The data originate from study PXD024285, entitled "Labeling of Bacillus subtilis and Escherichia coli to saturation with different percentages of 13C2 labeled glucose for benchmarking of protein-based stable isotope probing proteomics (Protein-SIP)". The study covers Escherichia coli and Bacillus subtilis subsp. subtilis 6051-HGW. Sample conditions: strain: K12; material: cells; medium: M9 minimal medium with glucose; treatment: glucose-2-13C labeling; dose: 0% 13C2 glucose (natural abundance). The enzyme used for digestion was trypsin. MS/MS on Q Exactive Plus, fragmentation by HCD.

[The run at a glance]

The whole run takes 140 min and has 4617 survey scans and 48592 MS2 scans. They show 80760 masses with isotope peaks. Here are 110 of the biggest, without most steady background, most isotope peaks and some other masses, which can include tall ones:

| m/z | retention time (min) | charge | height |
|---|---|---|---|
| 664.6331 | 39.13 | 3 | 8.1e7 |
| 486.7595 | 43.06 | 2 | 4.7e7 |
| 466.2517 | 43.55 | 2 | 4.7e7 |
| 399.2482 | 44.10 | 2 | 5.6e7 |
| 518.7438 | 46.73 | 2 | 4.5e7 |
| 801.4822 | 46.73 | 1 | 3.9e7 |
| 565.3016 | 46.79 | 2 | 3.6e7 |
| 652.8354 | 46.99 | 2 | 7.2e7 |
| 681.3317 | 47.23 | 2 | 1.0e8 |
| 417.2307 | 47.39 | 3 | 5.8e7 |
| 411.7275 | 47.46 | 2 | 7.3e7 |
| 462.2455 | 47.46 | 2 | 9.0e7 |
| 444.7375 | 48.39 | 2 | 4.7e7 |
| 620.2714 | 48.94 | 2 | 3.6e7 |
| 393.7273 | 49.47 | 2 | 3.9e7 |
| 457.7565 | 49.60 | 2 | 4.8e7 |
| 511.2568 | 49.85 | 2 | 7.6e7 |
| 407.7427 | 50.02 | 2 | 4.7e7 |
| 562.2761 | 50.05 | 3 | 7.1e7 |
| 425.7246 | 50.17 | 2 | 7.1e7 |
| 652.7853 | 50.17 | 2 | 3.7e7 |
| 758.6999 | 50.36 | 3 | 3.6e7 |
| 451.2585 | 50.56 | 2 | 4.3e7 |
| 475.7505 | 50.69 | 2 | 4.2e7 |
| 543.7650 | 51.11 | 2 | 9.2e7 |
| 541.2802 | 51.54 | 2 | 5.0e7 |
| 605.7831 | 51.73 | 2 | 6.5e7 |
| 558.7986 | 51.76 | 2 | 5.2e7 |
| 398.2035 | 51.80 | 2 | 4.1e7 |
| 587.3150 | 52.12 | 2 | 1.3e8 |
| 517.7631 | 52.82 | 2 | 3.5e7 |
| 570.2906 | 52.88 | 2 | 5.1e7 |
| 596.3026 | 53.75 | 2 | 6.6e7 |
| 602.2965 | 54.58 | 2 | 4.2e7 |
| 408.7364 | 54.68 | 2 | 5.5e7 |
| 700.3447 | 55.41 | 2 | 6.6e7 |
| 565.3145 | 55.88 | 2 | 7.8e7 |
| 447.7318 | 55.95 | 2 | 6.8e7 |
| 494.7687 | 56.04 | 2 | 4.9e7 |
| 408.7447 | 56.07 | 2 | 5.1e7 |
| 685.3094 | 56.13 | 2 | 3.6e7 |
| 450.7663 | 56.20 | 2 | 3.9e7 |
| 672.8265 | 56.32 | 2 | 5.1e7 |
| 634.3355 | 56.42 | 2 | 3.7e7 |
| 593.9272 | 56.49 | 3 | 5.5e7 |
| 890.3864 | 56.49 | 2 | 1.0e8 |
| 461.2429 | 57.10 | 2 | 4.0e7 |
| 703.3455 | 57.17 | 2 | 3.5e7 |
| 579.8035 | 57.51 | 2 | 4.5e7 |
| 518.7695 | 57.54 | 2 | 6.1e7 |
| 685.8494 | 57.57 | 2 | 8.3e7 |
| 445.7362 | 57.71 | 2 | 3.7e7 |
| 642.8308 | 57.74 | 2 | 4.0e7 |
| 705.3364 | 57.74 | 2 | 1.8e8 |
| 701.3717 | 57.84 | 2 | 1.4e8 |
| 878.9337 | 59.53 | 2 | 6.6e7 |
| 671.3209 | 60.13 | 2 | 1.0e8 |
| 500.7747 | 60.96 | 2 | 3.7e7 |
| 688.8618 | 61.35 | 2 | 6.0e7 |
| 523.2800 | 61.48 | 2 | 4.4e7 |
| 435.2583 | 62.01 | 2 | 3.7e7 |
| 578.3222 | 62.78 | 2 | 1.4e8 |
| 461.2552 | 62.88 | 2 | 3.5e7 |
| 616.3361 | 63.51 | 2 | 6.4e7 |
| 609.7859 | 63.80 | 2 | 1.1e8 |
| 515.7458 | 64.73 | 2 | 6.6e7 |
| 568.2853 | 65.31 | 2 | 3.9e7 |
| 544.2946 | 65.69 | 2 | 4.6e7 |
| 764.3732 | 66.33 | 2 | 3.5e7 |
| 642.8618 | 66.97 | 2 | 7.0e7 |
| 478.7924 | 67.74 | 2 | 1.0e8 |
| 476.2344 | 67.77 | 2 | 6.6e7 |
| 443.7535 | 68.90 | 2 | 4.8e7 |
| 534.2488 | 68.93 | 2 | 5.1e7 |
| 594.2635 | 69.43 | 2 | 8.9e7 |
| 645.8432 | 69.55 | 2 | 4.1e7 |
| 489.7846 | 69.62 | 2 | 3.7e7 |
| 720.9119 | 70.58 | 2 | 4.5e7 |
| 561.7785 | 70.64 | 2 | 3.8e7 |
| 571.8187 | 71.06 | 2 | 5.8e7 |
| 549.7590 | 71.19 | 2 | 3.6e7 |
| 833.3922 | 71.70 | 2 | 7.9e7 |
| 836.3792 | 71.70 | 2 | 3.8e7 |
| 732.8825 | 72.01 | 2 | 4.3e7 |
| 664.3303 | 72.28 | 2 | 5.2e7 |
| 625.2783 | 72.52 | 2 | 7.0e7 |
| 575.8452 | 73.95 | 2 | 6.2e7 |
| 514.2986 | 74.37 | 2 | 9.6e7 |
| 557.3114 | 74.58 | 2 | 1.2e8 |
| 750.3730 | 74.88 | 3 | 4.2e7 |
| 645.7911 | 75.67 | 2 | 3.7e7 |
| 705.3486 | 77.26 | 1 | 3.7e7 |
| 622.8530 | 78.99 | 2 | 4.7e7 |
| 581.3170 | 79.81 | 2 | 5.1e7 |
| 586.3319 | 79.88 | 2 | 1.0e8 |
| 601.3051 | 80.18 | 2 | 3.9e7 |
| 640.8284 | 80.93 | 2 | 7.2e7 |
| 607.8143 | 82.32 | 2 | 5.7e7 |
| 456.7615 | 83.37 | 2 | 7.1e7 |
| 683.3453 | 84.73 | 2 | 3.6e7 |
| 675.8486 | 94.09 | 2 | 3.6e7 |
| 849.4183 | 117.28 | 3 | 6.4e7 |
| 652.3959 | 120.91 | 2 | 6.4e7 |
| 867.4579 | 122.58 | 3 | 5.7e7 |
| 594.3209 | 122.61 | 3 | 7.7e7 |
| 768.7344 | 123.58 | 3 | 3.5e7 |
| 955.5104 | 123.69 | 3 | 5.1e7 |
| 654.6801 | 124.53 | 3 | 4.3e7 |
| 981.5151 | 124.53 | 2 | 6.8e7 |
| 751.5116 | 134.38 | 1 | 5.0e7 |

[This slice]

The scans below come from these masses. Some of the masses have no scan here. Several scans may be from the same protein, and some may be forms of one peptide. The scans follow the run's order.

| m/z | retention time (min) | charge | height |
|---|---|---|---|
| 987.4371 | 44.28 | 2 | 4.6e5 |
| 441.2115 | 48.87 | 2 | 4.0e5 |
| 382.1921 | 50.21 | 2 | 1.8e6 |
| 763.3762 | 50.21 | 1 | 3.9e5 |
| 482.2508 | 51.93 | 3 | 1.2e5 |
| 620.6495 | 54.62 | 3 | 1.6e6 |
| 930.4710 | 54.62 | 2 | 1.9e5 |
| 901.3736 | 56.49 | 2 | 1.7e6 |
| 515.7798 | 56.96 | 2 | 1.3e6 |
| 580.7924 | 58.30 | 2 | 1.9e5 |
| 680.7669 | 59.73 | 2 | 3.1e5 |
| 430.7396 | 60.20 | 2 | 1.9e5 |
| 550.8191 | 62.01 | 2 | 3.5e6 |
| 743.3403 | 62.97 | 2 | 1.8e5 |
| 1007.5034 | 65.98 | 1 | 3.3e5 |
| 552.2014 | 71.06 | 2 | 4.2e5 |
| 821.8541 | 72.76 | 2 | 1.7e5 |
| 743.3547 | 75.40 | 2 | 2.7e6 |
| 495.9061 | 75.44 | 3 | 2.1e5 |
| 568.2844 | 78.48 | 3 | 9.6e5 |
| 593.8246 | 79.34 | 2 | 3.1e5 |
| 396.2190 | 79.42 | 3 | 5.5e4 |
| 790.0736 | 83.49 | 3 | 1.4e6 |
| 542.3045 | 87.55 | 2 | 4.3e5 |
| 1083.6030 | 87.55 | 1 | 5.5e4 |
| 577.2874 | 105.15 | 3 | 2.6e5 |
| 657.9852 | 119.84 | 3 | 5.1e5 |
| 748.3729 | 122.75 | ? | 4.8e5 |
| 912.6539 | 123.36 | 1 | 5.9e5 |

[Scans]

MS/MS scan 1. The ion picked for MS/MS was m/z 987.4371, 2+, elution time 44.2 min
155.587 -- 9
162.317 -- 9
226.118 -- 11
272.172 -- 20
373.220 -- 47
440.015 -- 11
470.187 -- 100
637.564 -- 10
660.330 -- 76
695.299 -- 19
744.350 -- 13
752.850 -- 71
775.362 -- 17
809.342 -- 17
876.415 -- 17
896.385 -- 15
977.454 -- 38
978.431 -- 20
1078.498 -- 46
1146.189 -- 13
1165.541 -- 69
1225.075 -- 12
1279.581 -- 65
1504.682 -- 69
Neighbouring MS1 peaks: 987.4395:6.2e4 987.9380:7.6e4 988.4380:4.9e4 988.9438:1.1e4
Interpreted peaks: -
Putative IDs: unassigned

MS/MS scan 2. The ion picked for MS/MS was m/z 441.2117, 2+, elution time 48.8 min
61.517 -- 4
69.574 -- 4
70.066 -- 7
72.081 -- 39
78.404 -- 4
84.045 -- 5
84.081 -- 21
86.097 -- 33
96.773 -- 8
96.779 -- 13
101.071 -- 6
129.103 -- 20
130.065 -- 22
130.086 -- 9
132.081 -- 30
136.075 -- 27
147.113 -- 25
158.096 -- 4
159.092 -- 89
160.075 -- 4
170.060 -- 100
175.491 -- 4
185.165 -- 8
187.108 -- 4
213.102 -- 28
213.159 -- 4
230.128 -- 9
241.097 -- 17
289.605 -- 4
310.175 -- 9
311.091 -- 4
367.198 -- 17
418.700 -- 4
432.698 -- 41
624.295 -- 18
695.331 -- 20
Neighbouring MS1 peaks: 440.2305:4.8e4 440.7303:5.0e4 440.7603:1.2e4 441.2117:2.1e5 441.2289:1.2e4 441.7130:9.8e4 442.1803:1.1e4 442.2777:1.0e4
Interpreted peaks: imm. W 159.092; parent-NH3²⁺ 432.698; imm. Y 136.075; y1 147.113; imm. K-NH3 84.081; y6 695.331; y1-H2O 129.103; y5 624.295; y3 367.198; a2 230.128; y2 310.175; y1-NH3 130.086; imm. Q 101.071; imm. E-H2O 84.045
Putative IDs:
1. WAEQGYK [very strong, 99%]
Protein: Bifunctional glutathionylspermidine synthetase/amidase (gss, P0AES0)

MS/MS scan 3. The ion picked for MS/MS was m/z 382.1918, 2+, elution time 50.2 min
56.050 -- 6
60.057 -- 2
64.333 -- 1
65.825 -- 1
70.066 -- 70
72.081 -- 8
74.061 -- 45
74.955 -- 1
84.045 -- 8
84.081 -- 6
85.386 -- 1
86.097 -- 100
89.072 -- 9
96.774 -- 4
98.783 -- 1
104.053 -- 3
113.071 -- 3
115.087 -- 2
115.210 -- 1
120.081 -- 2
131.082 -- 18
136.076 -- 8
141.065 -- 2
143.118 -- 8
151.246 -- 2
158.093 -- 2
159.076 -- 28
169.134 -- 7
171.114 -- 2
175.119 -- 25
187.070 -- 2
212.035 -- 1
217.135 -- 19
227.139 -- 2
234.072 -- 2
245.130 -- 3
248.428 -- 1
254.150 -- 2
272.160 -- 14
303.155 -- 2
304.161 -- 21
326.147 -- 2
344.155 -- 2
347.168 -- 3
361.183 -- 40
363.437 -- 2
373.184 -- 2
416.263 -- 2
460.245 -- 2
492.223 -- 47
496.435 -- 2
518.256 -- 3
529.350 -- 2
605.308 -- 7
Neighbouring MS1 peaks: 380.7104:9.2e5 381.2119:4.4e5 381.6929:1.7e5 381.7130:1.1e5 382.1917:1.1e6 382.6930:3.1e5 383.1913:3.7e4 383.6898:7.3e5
Interpreted peaks: imm. L/I 86.097; y4 492.223; a1 74.061; y3 361.183; b2 159.076; y1 175.119; y2 304.161; int. LM-CO 217.135; a2 131.082; b3 272.160; int. GL-CO 143.118; imm. E-H2O 84.045; y5 605.308; imm. M 104.053; int. LM 245.130; b3-H2O 254.150; parent-H2O²⁺ 373.184; y5²⁺ 303.155; y3-NH3 344.155; y1-NH3 158.093; int. GE 187.070; int. GL 171.114; b2-H2O 141.065
Putative IDs:
1. TGLMGER [very strong, 99%]
Protein: Alkyl hydroperoxide reductase subunit F (ahpF, P35340)

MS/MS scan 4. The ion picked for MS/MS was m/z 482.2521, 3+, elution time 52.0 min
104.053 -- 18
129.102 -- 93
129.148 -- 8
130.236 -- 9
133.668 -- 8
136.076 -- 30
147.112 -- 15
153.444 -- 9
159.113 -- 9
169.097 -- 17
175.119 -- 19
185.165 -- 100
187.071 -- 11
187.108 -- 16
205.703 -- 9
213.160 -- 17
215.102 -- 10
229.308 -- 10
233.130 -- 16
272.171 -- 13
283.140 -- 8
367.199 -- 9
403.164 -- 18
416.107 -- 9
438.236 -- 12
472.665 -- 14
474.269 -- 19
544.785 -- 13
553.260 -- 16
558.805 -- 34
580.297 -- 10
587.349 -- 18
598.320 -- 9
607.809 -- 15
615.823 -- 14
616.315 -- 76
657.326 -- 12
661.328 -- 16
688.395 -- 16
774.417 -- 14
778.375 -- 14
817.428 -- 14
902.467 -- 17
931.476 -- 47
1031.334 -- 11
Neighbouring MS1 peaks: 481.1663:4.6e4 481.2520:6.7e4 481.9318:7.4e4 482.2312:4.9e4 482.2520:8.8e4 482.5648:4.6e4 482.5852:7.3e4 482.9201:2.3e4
Interpreted peaks: y1 175.119; y7 902.467; a2 187.108; y5 661.328; y6 774.417; y11²⁺ 615.823; y9²⁺ 544.785; y10²⁺ 580.297; b2 215.102
Putative IDs:
1. VDAASVQLDDKQR [strong, 90%]
Protein: Uncharacterized protein YgiM (ygiM, P0ADU0)

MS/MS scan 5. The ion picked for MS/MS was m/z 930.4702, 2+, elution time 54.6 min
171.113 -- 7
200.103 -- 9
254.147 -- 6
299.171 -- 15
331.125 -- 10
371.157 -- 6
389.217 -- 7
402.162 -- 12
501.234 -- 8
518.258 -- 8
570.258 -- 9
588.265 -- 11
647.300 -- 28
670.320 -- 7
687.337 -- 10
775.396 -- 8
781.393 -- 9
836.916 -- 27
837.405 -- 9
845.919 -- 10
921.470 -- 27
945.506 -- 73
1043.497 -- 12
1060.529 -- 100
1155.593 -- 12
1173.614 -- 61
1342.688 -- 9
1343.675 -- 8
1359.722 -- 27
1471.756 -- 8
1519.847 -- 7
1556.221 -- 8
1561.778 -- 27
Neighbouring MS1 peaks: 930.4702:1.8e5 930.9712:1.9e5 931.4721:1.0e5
Interpreted peaks: y9 1060.529; y8 945.506; y10 1173.614; y5 647.300; y15-NH3²⁺ 836.916; parent-H2O²⁺ 921.470; y14 1561.778; y12 1359.722; b3 299.171; int. AQSD 402.162; y10-H2O 1155.593; y9-NH3 1043.497; b6 588.265; b7 687.337; int. QSD 331.125; b6-H2O 570.258; int. AQ 200.103; b13 1342.688; y14²⁺ 781.393; y6 775.396; b5 501.234; y4 518.258; y3 389.217; b2 171.113
Putative IDs:
1. VAQSDSVIN[+0.9840]GLKEENQK [very strong, 99%]
Protein: Uncharacterized protein YgiM (ygiM, P0ADU0)

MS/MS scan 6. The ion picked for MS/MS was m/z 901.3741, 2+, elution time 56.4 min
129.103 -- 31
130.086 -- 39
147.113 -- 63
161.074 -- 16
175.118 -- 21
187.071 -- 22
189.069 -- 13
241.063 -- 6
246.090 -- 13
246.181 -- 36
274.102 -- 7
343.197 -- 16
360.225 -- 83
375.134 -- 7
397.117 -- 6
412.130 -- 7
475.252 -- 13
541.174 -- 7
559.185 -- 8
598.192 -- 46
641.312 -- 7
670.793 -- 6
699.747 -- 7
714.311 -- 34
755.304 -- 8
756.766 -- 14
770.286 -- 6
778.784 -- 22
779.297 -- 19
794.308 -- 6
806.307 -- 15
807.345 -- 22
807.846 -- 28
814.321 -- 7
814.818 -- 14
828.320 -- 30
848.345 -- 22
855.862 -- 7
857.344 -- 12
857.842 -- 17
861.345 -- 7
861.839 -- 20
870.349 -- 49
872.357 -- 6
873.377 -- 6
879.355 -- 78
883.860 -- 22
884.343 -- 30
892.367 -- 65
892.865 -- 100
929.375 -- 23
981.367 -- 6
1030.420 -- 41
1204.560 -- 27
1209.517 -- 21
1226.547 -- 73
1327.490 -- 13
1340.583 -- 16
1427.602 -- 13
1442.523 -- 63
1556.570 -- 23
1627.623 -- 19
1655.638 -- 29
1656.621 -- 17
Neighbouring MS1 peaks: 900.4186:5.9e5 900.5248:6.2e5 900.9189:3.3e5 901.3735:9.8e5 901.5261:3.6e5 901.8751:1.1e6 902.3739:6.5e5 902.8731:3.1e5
Interpreted peaks: -
Putative IDs: not identified

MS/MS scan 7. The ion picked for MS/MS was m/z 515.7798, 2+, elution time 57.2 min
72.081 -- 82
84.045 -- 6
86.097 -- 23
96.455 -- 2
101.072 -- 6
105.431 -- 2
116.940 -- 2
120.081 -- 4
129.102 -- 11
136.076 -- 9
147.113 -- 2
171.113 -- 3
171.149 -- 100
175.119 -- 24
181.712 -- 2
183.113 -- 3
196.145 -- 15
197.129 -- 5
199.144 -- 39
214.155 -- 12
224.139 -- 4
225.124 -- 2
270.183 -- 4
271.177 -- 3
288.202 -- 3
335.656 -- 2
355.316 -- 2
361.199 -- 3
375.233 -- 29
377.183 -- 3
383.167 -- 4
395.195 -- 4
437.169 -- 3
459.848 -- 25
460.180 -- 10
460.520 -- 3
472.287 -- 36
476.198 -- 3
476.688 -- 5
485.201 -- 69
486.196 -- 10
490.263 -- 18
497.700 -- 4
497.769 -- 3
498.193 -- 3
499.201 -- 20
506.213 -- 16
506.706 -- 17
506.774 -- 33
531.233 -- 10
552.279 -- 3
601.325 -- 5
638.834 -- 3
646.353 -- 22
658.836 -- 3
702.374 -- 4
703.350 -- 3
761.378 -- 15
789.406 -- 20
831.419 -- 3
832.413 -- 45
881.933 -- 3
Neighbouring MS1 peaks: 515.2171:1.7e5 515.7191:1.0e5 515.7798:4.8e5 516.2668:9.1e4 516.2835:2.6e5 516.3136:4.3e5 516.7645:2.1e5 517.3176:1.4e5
Interpreted peaks: y4 472.287; parent-H2O²⁺ 506.774; y3 375.233; y1 175.119; imm. L/I 86.097; y7 789.406; a2 214.155; imm. E-H2O 84.045; a1 101.072; y5 601.325; y6 702.374; b2-H2O 224.139; y2-NH3 271.177; y2 288.202; b2-NH3 225.124
Putative IDs:
1. QLSTEPSLR [very strong, 99%]
Protein: Uncharacterized protein YgiM (ygiM, P0ADU0)

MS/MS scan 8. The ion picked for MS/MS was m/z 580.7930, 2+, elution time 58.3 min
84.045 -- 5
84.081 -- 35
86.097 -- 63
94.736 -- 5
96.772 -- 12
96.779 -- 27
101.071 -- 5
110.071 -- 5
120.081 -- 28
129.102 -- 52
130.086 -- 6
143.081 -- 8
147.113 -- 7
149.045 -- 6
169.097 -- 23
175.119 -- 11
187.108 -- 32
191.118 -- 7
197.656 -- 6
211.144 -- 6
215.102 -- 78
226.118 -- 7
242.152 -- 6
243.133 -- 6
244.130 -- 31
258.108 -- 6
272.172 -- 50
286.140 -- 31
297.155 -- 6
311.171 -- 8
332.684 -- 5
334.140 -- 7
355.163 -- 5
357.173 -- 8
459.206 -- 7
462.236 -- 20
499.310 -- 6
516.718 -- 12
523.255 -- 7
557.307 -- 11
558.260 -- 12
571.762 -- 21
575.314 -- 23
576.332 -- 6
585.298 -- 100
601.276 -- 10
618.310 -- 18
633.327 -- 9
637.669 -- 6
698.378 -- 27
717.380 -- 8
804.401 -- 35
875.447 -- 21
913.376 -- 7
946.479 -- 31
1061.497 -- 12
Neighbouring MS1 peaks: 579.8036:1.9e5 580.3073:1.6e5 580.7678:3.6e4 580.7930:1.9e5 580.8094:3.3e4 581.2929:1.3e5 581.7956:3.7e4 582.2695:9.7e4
Interpreted peaks: b2 215.102; imm. L/I 86.097; y1-H2O 129.102; y7 804.401; imm. K-NH3 84.081; a2 187.108; y2-H2O 244.130; b3 286.140; y9 946.479; y8 875.447; y5 618.310; y10 1061.497; y5-NH3 601.276; b4 357.173; y6 717.380; y1 147.113; int. DAA 258.108; y1-NH3 130.086; imm. Q 101.071; imm. Q-NH3 84.045
Putative IDs:
1. VDAASVQLDDK [very strong, 99%]
Protein: Uncharacterized protein YgiM (ygiM, P0ADU0)

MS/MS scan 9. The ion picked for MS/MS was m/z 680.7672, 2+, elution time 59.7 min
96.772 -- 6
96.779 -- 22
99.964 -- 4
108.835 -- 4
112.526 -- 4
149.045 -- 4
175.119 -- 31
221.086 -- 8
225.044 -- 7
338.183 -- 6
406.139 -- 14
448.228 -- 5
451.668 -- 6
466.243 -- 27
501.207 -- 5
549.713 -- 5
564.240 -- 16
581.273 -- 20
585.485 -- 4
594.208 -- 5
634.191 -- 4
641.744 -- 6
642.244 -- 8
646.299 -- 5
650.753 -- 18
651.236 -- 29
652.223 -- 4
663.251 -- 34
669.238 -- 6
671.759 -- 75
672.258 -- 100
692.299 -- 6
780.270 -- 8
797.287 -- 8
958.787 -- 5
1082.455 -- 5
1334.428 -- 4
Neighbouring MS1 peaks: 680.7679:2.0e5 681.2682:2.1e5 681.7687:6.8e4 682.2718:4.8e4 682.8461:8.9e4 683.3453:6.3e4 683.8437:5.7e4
Interpreted peaks: -
Putative IDs: unknown

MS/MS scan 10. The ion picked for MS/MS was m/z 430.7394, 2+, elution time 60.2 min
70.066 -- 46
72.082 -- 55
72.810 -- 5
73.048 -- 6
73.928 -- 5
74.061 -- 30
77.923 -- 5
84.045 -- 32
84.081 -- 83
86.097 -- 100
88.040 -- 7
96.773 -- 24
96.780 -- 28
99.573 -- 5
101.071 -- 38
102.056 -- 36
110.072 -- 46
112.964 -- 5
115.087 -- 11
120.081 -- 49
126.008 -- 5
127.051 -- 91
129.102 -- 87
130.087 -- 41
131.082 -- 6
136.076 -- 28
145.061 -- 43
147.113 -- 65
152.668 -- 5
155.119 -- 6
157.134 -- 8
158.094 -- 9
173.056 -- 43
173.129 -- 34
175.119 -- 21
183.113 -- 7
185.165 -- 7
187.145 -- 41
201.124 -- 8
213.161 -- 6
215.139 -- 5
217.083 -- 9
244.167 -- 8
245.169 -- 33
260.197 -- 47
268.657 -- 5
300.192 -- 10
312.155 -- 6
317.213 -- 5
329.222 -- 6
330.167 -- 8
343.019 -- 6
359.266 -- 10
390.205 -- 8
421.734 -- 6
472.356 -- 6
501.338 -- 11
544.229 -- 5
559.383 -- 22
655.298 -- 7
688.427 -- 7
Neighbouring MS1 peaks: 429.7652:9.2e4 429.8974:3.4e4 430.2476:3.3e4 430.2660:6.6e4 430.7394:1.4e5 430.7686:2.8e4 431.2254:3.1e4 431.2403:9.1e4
Interpreted peaks: imm. L/I 86.097; y1-H2O 129.102; imm. K-NH3 84.081; y1 147.113; imm. V 72.082; y2 260.197; b2 173.056; a2 145.061; y1-NH3 130.087; imm. E 102.056; imm. E-H2O 84.045; y5 559.383; int. SLV 300.192; y3 359.266; int. ESL 330.167; imm. D 88.040; y6 688.427; y4 472.356; parent-H2O²⁺ 421.734; int. ESL-H2O 312.155
Putative IDs:
1. GDESLVIK [very strong, 99%]
Protein: Bifunctional glutathionylspermidine synthetase/amidase (gss, P0AES0)

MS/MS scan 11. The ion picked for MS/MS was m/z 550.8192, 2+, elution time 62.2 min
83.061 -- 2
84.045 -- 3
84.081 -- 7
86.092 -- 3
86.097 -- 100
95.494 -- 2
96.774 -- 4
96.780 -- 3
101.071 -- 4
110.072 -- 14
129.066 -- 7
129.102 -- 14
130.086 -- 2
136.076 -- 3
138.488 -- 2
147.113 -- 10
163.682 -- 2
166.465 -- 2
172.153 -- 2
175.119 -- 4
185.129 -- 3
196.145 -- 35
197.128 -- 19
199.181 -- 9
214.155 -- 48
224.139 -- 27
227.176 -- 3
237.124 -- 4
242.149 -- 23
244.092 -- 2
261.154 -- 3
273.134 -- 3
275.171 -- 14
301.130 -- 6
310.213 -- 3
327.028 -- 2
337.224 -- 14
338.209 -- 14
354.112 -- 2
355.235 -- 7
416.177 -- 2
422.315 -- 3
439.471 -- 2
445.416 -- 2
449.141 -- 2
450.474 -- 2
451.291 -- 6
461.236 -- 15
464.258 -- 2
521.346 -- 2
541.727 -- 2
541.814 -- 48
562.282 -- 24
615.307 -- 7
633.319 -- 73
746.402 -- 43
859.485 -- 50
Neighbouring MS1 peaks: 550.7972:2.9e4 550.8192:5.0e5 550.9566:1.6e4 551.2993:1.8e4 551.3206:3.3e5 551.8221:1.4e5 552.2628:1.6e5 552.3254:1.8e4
Interpreted peaks: imm. L/I 86.097; y7 633.319; y9 859.485; a2 214.155; parent-H2O²⁺ 541.814; y8 746.402; b2-H2O 224.139; y6 562.282; b2 242.149; y5 461.236; b3-H2O 337.224; y1-H2O 129.102; y3 275.171; b3-NH3 338.209; y1 147.113; int. II-CO 199.181; int. GA 129.066; b3 355.235; imm. K-NH3 84.081; y7-H2O 615.307; b4-NH3 451.291; a1 101.071; y6-NH3²⁺ 273.134; int. II 227.176; imm. E-H2O 84.045; int. IA 185.129; y1-NH3 130.086; b5-H2O 521.346; int. GEG 244.092
Putative IDs:
1. QIIIATGEGAK [very strong, 99%]
Protein: Alkyl hydroperoxide reductase subunit F (ahpF, P35340)

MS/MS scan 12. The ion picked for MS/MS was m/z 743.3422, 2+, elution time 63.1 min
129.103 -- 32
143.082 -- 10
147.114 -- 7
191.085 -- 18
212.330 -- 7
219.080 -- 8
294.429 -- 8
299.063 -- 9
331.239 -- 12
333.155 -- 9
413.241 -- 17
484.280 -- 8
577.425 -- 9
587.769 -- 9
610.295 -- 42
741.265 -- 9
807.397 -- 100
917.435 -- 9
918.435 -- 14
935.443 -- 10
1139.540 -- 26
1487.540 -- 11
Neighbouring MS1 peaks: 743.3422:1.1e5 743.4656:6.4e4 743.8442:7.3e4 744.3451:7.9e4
Interpreted peaks: y8 807.397; y1-H2O 129.103; y11 1139.540; a2 191.085; y9-NH3 918.435; int. AA 143.082; y9 935.443; int. QGF 333.155; y9-H2O 917.435; b2 219.080; y1 147.114
Putative IDs:
1. SMQGFQPGSAAYNK [strong, 90%]
Protein: Intermembrane transport protein PqiB (pqiB, P43671)

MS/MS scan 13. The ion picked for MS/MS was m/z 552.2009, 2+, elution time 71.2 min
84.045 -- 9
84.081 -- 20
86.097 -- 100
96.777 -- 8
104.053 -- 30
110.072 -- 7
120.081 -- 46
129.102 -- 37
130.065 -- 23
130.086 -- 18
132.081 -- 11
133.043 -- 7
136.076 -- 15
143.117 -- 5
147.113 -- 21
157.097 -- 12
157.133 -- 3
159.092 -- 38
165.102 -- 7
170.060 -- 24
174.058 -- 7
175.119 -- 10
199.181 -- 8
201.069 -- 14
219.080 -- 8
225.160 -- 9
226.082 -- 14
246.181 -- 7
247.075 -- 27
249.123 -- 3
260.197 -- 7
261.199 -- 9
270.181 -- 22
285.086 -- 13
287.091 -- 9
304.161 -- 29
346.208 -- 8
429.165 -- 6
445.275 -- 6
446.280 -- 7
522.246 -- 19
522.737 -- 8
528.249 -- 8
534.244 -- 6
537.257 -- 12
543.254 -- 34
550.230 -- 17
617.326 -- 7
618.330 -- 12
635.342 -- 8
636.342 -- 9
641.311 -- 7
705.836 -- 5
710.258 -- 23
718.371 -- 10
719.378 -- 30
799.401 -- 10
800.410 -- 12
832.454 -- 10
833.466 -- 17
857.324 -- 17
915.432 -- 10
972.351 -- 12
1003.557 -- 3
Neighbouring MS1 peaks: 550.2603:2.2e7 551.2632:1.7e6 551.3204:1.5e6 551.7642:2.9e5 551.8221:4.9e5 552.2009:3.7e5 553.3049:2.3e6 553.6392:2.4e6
Interpreted peaks: imm. F 120.081; imm. M 104.053; y2 304.161; b2 247.075; y5 710.258; y6 857.324; y4 550.230; y7 972.351; y1 175.119; imm. E-H2O 84.045; a2 219.080; imm. C(cam) 133.043; y6²⁺ 429.165
Putative IDs:
1. MDFC[+57.0215]MDER [very strong, 99%]
Protein: Bifunctional glutathionylspermidine synthetase/amidase (gss, P0AES0)
Probable second peptide in the scan: VGLLTGDVAQK (2+), giving y1 147.113; b2 157.097; b3 270.181; y3 346.208; y4 445.275; y6 617.326; y7 718.371

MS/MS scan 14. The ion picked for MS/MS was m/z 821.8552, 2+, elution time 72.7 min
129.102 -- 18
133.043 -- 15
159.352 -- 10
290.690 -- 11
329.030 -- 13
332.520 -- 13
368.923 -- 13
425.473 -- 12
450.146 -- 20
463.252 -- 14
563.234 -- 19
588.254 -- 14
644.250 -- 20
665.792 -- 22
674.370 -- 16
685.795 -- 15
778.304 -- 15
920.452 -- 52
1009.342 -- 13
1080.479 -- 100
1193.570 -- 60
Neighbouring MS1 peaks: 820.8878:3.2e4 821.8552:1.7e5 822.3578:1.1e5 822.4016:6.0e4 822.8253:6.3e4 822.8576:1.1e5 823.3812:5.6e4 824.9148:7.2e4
Interpreted peaks: y9 1080.479; y10 1193.570; y8 920.452; b4 450.146; b5 563.234; y1-H2O 129.102; imm. C(cam) 133.043; y4 463.252
Putative IDs:
1. TGMC[+57.0215]LC[+57.0215]VPC[+57.0215]TTQSK [strong, 90%]
Protein: Endoribonuclease MazF (mazF, P0AE71)

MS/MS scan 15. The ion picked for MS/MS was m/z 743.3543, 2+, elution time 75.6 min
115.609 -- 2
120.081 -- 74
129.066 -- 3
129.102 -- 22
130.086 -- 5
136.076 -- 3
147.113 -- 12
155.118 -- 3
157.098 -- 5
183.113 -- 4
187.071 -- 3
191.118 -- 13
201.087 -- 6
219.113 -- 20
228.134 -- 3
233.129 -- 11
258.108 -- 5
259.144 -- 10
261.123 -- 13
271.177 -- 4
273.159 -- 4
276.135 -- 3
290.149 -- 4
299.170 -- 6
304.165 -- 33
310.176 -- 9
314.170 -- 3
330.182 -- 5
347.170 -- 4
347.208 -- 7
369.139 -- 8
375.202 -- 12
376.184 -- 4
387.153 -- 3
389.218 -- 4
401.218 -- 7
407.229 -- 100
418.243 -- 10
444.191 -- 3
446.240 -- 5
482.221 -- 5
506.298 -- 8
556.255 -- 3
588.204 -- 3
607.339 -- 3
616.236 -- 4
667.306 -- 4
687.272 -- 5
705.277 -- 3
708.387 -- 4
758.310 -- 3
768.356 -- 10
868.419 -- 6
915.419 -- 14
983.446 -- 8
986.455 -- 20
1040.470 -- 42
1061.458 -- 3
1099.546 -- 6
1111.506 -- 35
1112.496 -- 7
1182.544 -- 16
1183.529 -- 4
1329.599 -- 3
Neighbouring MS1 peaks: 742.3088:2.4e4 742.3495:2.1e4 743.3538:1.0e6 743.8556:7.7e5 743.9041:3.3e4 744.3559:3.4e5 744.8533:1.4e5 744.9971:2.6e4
Interpreted peaks: y3 407.229; imm. F 120.081; y9 1040.470; y10 1111.506; b3 304.165; a2 129.102; int. FA 219.113; y11 1182.544; int. FA-CO 191.118; int. PY 261.123; b4 375.202; y1 147.113; int. PY-CO 233.129; a5 418.243; y2 310.176; y8 983.446; y4 506.298; a4 347.208; y7 868.419; y1-NH3 130.086; b2 157.098; b5 446.240; int. FAAG 347.170; int. FAA 290.149; y6 708.387; y3-H2O 389.218; y5 607.339; imm. Y 136.076; int. AG 129.066; y10²⁺ 556.255; y12 1329.599; b11-H2O 1061.458
Putative IDs:
1. GVFAAGDC[+57.0215]TTVPYK [very strong, 99%]
Protein: Alkyl hydroperoxide reductase subunit F (ahpF, P35340)

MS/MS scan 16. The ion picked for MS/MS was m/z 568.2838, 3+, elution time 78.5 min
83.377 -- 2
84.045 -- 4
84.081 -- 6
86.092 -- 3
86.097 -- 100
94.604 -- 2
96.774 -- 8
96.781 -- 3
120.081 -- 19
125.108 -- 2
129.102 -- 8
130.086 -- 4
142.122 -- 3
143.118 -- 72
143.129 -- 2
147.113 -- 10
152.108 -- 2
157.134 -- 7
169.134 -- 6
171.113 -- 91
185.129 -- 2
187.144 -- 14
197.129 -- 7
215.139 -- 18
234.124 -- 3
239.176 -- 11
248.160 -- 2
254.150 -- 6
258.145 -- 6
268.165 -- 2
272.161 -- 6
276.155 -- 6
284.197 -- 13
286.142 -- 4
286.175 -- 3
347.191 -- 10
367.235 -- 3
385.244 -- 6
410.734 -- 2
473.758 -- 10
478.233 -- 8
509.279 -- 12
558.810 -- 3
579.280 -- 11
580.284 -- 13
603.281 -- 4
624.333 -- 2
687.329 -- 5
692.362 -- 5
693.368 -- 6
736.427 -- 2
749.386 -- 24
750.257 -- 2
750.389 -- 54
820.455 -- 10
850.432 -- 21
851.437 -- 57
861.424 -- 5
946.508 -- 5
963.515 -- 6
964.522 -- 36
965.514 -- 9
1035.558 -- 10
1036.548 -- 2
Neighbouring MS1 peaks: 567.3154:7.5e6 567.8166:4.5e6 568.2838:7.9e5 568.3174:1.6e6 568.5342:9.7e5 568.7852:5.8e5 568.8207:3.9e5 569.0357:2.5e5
Interpreted peaks: imm. L/I 86.097; b2 171.113; a2 143.118; b9 964.522; b3 284.197; y1 147.113; y1-H2O 129.102; y2-NH3 258.145; imm. K-NH3 84.081; b9-H2O 946.508; y1-NH3 130.086; imm. E-H2O 84.045
Putative IDs:
1. GLIQNPLNNDGEYQK [strong, 90%]
Protein: Uncharacterized protein YozI (yozI, O31838, Bacillus subtilis)
Probable second peptide in the scan: VALTGLTMAEK (2+), giving y2 276.155; y3 347.191; b4 385.244; y4 478.233; y5 579.280; y6 692.362; y7 749.386; y8 850.432; y9 963.515

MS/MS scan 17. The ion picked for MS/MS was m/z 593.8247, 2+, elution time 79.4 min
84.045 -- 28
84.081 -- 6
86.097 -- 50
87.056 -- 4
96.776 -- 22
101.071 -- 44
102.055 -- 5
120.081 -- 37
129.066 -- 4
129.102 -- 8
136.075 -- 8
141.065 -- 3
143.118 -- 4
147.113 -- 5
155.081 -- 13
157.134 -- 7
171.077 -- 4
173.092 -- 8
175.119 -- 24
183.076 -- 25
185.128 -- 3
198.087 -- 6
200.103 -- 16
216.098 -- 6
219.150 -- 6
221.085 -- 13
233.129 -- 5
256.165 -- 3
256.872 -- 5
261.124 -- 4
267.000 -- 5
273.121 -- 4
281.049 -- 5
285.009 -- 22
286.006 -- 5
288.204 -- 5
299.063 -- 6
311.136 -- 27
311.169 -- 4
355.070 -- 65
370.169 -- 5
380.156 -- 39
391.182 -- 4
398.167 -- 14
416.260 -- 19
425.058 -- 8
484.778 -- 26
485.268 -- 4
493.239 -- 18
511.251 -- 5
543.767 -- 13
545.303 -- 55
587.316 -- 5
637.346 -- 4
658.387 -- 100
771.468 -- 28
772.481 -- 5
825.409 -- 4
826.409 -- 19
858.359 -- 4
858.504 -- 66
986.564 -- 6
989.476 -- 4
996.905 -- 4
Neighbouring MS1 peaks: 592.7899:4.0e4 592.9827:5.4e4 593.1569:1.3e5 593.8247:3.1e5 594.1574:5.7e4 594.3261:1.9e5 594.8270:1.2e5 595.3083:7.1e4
Interpreted peaks: y5 658.387; y7 858.504; y4 545.303; imm. L/I 86.097; imm. Q 101.071; imm. E-H2O 84.045; y6 771.468; b3-H2O 311.136; y8-H2O²⁺ 484.778; b2-H2O 183.076; y1 175.119; y3 416.260; int. AQ 200.103; b4-H2O 398.167; a2 173.092; int. QS-H2O 198.087; int. QS 216.098; y8 986.564; y2 288.204; a1 102.055; b5-H2O 511.251; y8-NH3²⁺ 485.268
Putative IDs:
1. EAQSLLEQIR [very strong, 99%]
Protein: Alkyl hydroperoxide reductase subunit F (ahpF, P35340)

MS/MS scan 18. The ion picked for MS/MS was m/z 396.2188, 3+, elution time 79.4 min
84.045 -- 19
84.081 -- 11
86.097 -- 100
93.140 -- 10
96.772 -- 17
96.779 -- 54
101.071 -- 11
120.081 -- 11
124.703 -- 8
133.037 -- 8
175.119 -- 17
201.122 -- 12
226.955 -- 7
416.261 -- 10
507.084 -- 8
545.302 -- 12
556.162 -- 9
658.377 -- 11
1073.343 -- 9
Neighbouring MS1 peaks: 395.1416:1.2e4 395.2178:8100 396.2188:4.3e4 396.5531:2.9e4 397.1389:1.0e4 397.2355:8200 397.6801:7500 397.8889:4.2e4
Same neutral mass as scan 17, at another charge and at about the same time. Recurring here: that scan's y1, y3, y4 and y5.
Interpreted peaks: imm. L/I 86.097; imm. E-H2O 84.045; y1 175.119; y4 545.302; int. SL 201.122; imm. Q 101.071; y5 658.377; y3 416.261
Putative IDs:
1. EAQSLLEQIR [strong, 90%]
Protein: Alkyl hydroperoxide reductase subunit F (ahpF, P35340)

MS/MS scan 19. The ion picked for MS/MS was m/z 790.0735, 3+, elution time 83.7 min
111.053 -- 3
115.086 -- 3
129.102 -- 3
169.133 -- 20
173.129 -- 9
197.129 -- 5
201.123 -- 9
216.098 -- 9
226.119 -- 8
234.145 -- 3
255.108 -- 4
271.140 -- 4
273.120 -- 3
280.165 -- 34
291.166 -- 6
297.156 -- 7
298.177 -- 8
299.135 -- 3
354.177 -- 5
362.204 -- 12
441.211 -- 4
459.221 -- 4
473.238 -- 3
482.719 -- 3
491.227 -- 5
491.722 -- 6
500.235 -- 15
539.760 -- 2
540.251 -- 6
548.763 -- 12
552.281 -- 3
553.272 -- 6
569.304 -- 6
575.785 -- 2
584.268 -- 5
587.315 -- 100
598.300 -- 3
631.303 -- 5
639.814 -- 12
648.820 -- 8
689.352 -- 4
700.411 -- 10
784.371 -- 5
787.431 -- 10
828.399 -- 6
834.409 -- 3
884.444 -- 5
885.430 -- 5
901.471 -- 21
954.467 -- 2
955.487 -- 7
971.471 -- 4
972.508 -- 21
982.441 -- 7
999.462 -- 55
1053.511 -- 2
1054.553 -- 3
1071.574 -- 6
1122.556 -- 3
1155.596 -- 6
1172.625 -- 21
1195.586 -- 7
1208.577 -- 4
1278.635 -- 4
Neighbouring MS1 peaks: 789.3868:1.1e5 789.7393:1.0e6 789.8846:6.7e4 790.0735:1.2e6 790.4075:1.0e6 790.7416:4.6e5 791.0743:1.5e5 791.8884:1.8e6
Interpreted peaks: y6 587.315; b9 999.462; int. PVT-H2O 280.165; y9 901.471; y10 972.508; y12 1172.625; int. PV-CO 169.133; b9²⁺ 500.235; b12-H2O²⁺ 639.814; b10²⁺ 548.763; y4 362.204; y8 787.431; int. TV 201.123; b2 216.098; int. TV-CO 173.129; int. PVT 298.177; int. PQ 226.119; b12²⁺ 648.820; b9-NH3 982.441; b11 1195.586; int. PQA 297.156; y10-NH3 955.487; y11 1071.574; y12-NH3 1155.596; y6-H2O 569.304; b9-NH3²⁺ 491.722; y3 291.166; b5 553.272; b7 828.399; b10-NH3²⁺ 540.251; b9-H2O²⁺ 491.227; y9-NH3 884.444; int. PV 197.129; int. PQAG 354.177; int. ANS-H2O 255.108; b13-H2O²⁺ 689.352; a9 971.471; int. PQAGS 441.211; y11-NH3 1054.553; b11²⁺ 598.300; y1-H2O 129.102; y5-NH3 473.238; b3-H2O 299.135; b16²⁺ 834.409; int. ANS 273.120; y2 234.145; b10-H2O²⁺ 539.760
Putative IDs:
1. SQTVHFQGNPVTVANSIPQAGSK isolated at M+1 [strong, 90%]
Protein: Thiol peroxidase (tpx, P0A864)

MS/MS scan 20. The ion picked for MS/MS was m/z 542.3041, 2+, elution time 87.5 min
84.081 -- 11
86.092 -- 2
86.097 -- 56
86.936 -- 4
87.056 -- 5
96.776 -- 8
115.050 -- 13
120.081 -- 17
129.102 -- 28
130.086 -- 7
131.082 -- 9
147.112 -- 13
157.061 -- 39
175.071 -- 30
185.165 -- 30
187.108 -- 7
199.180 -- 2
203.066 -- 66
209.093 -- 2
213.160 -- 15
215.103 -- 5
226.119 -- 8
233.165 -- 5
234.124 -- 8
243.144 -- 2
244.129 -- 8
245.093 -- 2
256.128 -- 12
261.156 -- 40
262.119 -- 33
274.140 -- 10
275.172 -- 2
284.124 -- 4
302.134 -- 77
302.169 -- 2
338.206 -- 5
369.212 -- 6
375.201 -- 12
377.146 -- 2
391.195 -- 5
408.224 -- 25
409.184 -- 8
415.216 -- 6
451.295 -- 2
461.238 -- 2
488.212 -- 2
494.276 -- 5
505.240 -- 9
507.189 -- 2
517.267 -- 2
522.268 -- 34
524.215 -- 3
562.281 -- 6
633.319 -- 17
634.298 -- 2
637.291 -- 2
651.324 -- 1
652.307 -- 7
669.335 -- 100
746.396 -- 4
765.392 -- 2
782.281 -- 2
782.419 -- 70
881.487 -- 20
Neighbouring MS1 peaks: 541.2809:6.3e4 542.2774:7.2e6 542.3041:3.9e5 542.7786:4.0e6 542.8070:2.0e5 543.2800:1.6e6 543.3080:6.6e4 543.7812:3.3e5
Compared with scan 11, the neutral mass is about 17.03 Da lighter. The peaks in common include scan 11's y1, y3, y5, y6, y7 and y8. Shifted by that mass: that scan's b3 to 338.206.
Interpreted peaks: imm. L/I 86.097; y1-H2O 129.102; y7 633.319; y1 147.112; imm. K-NH3 84.081; y1-NH3 130.086; y6 562.281; b3 338.206; y8 746.396; y5 461.238; y3 275.172; b4 451.295
Putative IDs:
1. [-17.0265]-QIIIATGEGAK [strong, 90%]
Protein: Alkyl hydroperoxide reductase subunit F (ahpF, P35340)
Probable second peptide in the scan: SDVLFNFNK (2+), giving b2 203.066; y2 261.156; b3 302.134; y3 408.224; b4 415.216; y4 522.268; y5 669.335; y6 782.419; y7 881.487

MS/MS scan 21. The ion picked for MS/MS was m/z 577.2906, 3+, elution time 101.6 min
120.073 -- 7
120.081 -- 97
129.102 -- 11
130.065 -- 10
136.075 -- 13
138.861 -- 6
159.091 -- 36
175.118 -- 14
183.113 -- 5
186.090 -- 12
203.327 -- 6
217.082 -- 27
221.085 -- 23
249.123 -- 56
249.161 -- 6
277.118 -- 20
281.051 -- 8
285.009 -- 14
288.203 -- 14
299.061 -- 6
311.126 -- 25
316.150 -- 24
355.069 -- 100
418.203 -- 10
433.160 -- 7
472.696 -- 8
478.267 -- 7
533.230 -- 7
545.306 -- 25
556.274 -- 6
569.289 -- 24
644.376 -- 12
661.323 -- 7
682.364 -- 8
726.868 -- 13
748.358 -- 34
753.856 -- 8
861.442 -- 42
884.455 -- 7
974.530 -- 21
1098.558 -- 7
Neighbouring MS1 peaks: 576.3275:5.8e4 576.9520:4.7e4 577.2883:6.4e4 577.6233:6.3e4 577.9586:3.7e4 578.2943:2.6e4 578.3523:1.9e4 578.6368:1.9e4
Interpreted peaks: -
Putative IDs: no confident match

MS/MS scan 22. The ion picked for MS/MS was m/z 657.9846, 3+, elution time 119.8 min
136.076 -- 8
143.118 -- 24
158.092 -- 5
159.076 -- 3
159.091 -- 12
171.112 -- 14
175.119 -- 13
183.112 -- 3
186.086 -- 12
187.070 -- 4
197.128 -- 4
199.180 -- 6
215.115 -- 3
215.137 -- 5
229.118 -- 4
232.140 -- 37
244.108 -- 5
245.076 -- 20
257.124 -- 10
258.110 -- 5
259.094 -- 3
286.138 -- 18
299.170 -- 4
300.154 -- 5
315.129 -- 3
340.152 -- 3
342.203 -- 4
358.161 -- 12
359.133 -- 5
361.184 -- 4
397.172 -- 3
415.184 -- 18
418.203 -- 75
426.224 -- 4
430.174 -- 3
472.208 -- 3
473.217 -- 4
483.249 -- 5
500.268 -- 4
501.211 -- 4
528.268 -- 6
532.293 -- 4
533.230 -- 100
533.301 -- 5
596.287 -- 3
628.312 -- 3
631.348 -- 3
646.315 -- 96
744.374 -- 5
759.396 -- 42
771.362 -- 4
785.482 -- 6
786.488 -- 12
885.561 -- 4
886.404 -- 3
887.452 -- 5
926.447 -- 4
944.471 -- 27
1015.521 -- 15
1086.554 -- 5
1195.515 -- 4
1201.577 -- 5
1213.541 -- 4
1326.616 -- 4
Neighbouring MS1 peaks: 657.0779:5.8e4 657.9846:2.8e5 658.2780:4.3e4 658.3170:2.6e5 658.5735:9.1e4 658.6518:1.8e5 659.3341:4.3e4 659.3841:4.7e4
Interpreted peaks: y5 533.230; y6 646.315; y4 418.203; y7 759.396; y2 232.140; y9 944.471; a2 143.118; int. DE 245.076; b4 415.184; b3 286.138; y10 1015.521; b2 171.112; y1 175.119; int. LDE 358.161; int. GQ 186.086; imm. W 159.091; int. AGQ 257.124; b5 528.268; y1-NH3 158.092; y11 1086.554; y12 1201.577; int. GWD 359.133; int. GW 244.108; y5-H2O²⁺ 258.110; y8 887.452; int. ELG 300.154; a5 500.268; b13 1326.616; int. GQL 299.170; b12 1213.541; int. LD 229.118; y3 361.184; b7 771.362; int. DA 187.070; int. LID 342.203; b12-H2O 1195.515; int. GWDA 430.174; y6-H2O 628.312; int. DAAG 315.129; int. DA-CO 159.076; b8 886.404; y2-NH3 215.115; b4-H2O 397.172; int. LDE-H2O 340.152
Putative IDs:
1. GLDELGWDAAGQLIDGEGR [very strong, 99%]
Protein: Bifunctional glutathionylspermidine synthetase/amidase (gss, P0AES0)

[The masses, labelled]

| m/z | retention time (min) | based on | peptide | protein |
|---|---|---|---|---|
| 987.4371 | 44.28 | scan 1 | unlabelled | - |
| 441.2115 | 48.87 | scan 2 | WAEQGYK | gss |
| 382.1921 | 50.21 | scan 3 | TGLMGER | ahpF |
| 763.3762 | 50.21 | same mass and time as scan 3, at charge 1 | TGLMGER | ahpF |
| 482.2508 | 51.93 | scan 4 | VDAASVQLDDKQR | ygiM |
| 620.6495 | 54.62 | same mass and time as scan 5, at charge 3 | VAQSDSVIN[+0.9840]GLKEENQK | ygiM |
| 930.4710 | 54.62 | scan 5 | VAQSDSVIN[+0.9840]GLKEENQK | ygiM |
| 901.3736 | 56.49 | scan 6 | unlabelled | - |
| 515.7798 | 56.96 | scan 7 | QLSTEPSLR | ygiM |
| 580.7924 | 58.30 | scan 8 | VDAASVQLDDK | ygiM |
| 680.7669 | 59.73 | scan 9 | unlabelled | - |
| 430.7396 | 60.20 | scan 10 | GDESLVIK | gss |
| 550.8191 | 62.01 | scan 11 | QIIIATGEGAK | ahpF |
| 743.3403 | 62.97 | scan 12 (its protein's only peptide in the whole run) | SMQGFQPGSAAYNK | pqiB (rests on one peptide) |
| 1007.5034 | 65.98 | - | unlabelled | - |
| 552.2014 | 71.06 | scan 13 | MDFC[+57.0215]MDER | gss |
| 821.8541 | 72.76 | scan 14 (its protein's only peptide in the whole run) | TGMC[+57.0215]LC[+57.0215]VPC[+57.0215]TTQSK | mazF (rests on one peptide) |
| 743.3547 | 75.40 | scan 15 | GVFAAGDC[+57.0215]TTVPYK | ahpF |
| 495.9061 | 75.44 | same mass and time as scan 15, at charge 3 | GVFAAGDC[+57.0215]TTVPYK | ahpF |
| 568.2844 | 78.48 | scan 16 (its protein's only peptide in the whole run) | GLIQNPLNNDGEYQK | yozI (rests on one peptide) |
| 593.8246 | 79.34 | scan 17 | EAQSLLEQIR | ahpF |
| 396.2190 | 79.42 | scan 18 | EAQSLLEQIR | ahpF |
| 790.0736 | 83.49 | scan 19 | SQTVHFQGNPVTVANSIPQAGSK isolated at M+1 | tpx |
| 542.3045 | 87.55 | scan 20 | [-17.0265]-QIIIATGEGAK | ahpF |
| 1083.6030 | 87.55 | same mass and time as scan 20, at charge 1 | [-17.0265]-QIIIATGEGAK | ahpF |
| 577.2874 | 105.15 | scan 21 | unlabelled | - |
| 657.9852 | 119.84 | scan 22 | GLDELGWDAAGQLIDGEGR | gss |
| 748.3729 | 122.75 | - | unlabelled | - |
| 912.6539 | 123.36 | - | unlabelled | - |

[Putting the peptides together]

- Scans 2, 10, 13 and 22: 4 peptides of Bifunctional glutathionylspermidine synthetase/amidase (gss, P0AES0). These scans cover residues 317-324, 349-355, 415-433 and 599-606 of its 619 residues.
- Scans 3, 11, 15, 17, 18 and 20: 4 peptides of Alkyl hydroperoxide reductase subunit F (ahpF, P35340). These scans cover residues 104-113, 238-244 and 482-506 of its 521 residues.
- Scans 4, 5, 7 and 8: 4 peptides of Uncharacterized protein YgiM (ygiM, P0ADU0). These scans cover residues 84-92, 127-143 and 155-167 of its 206 residues.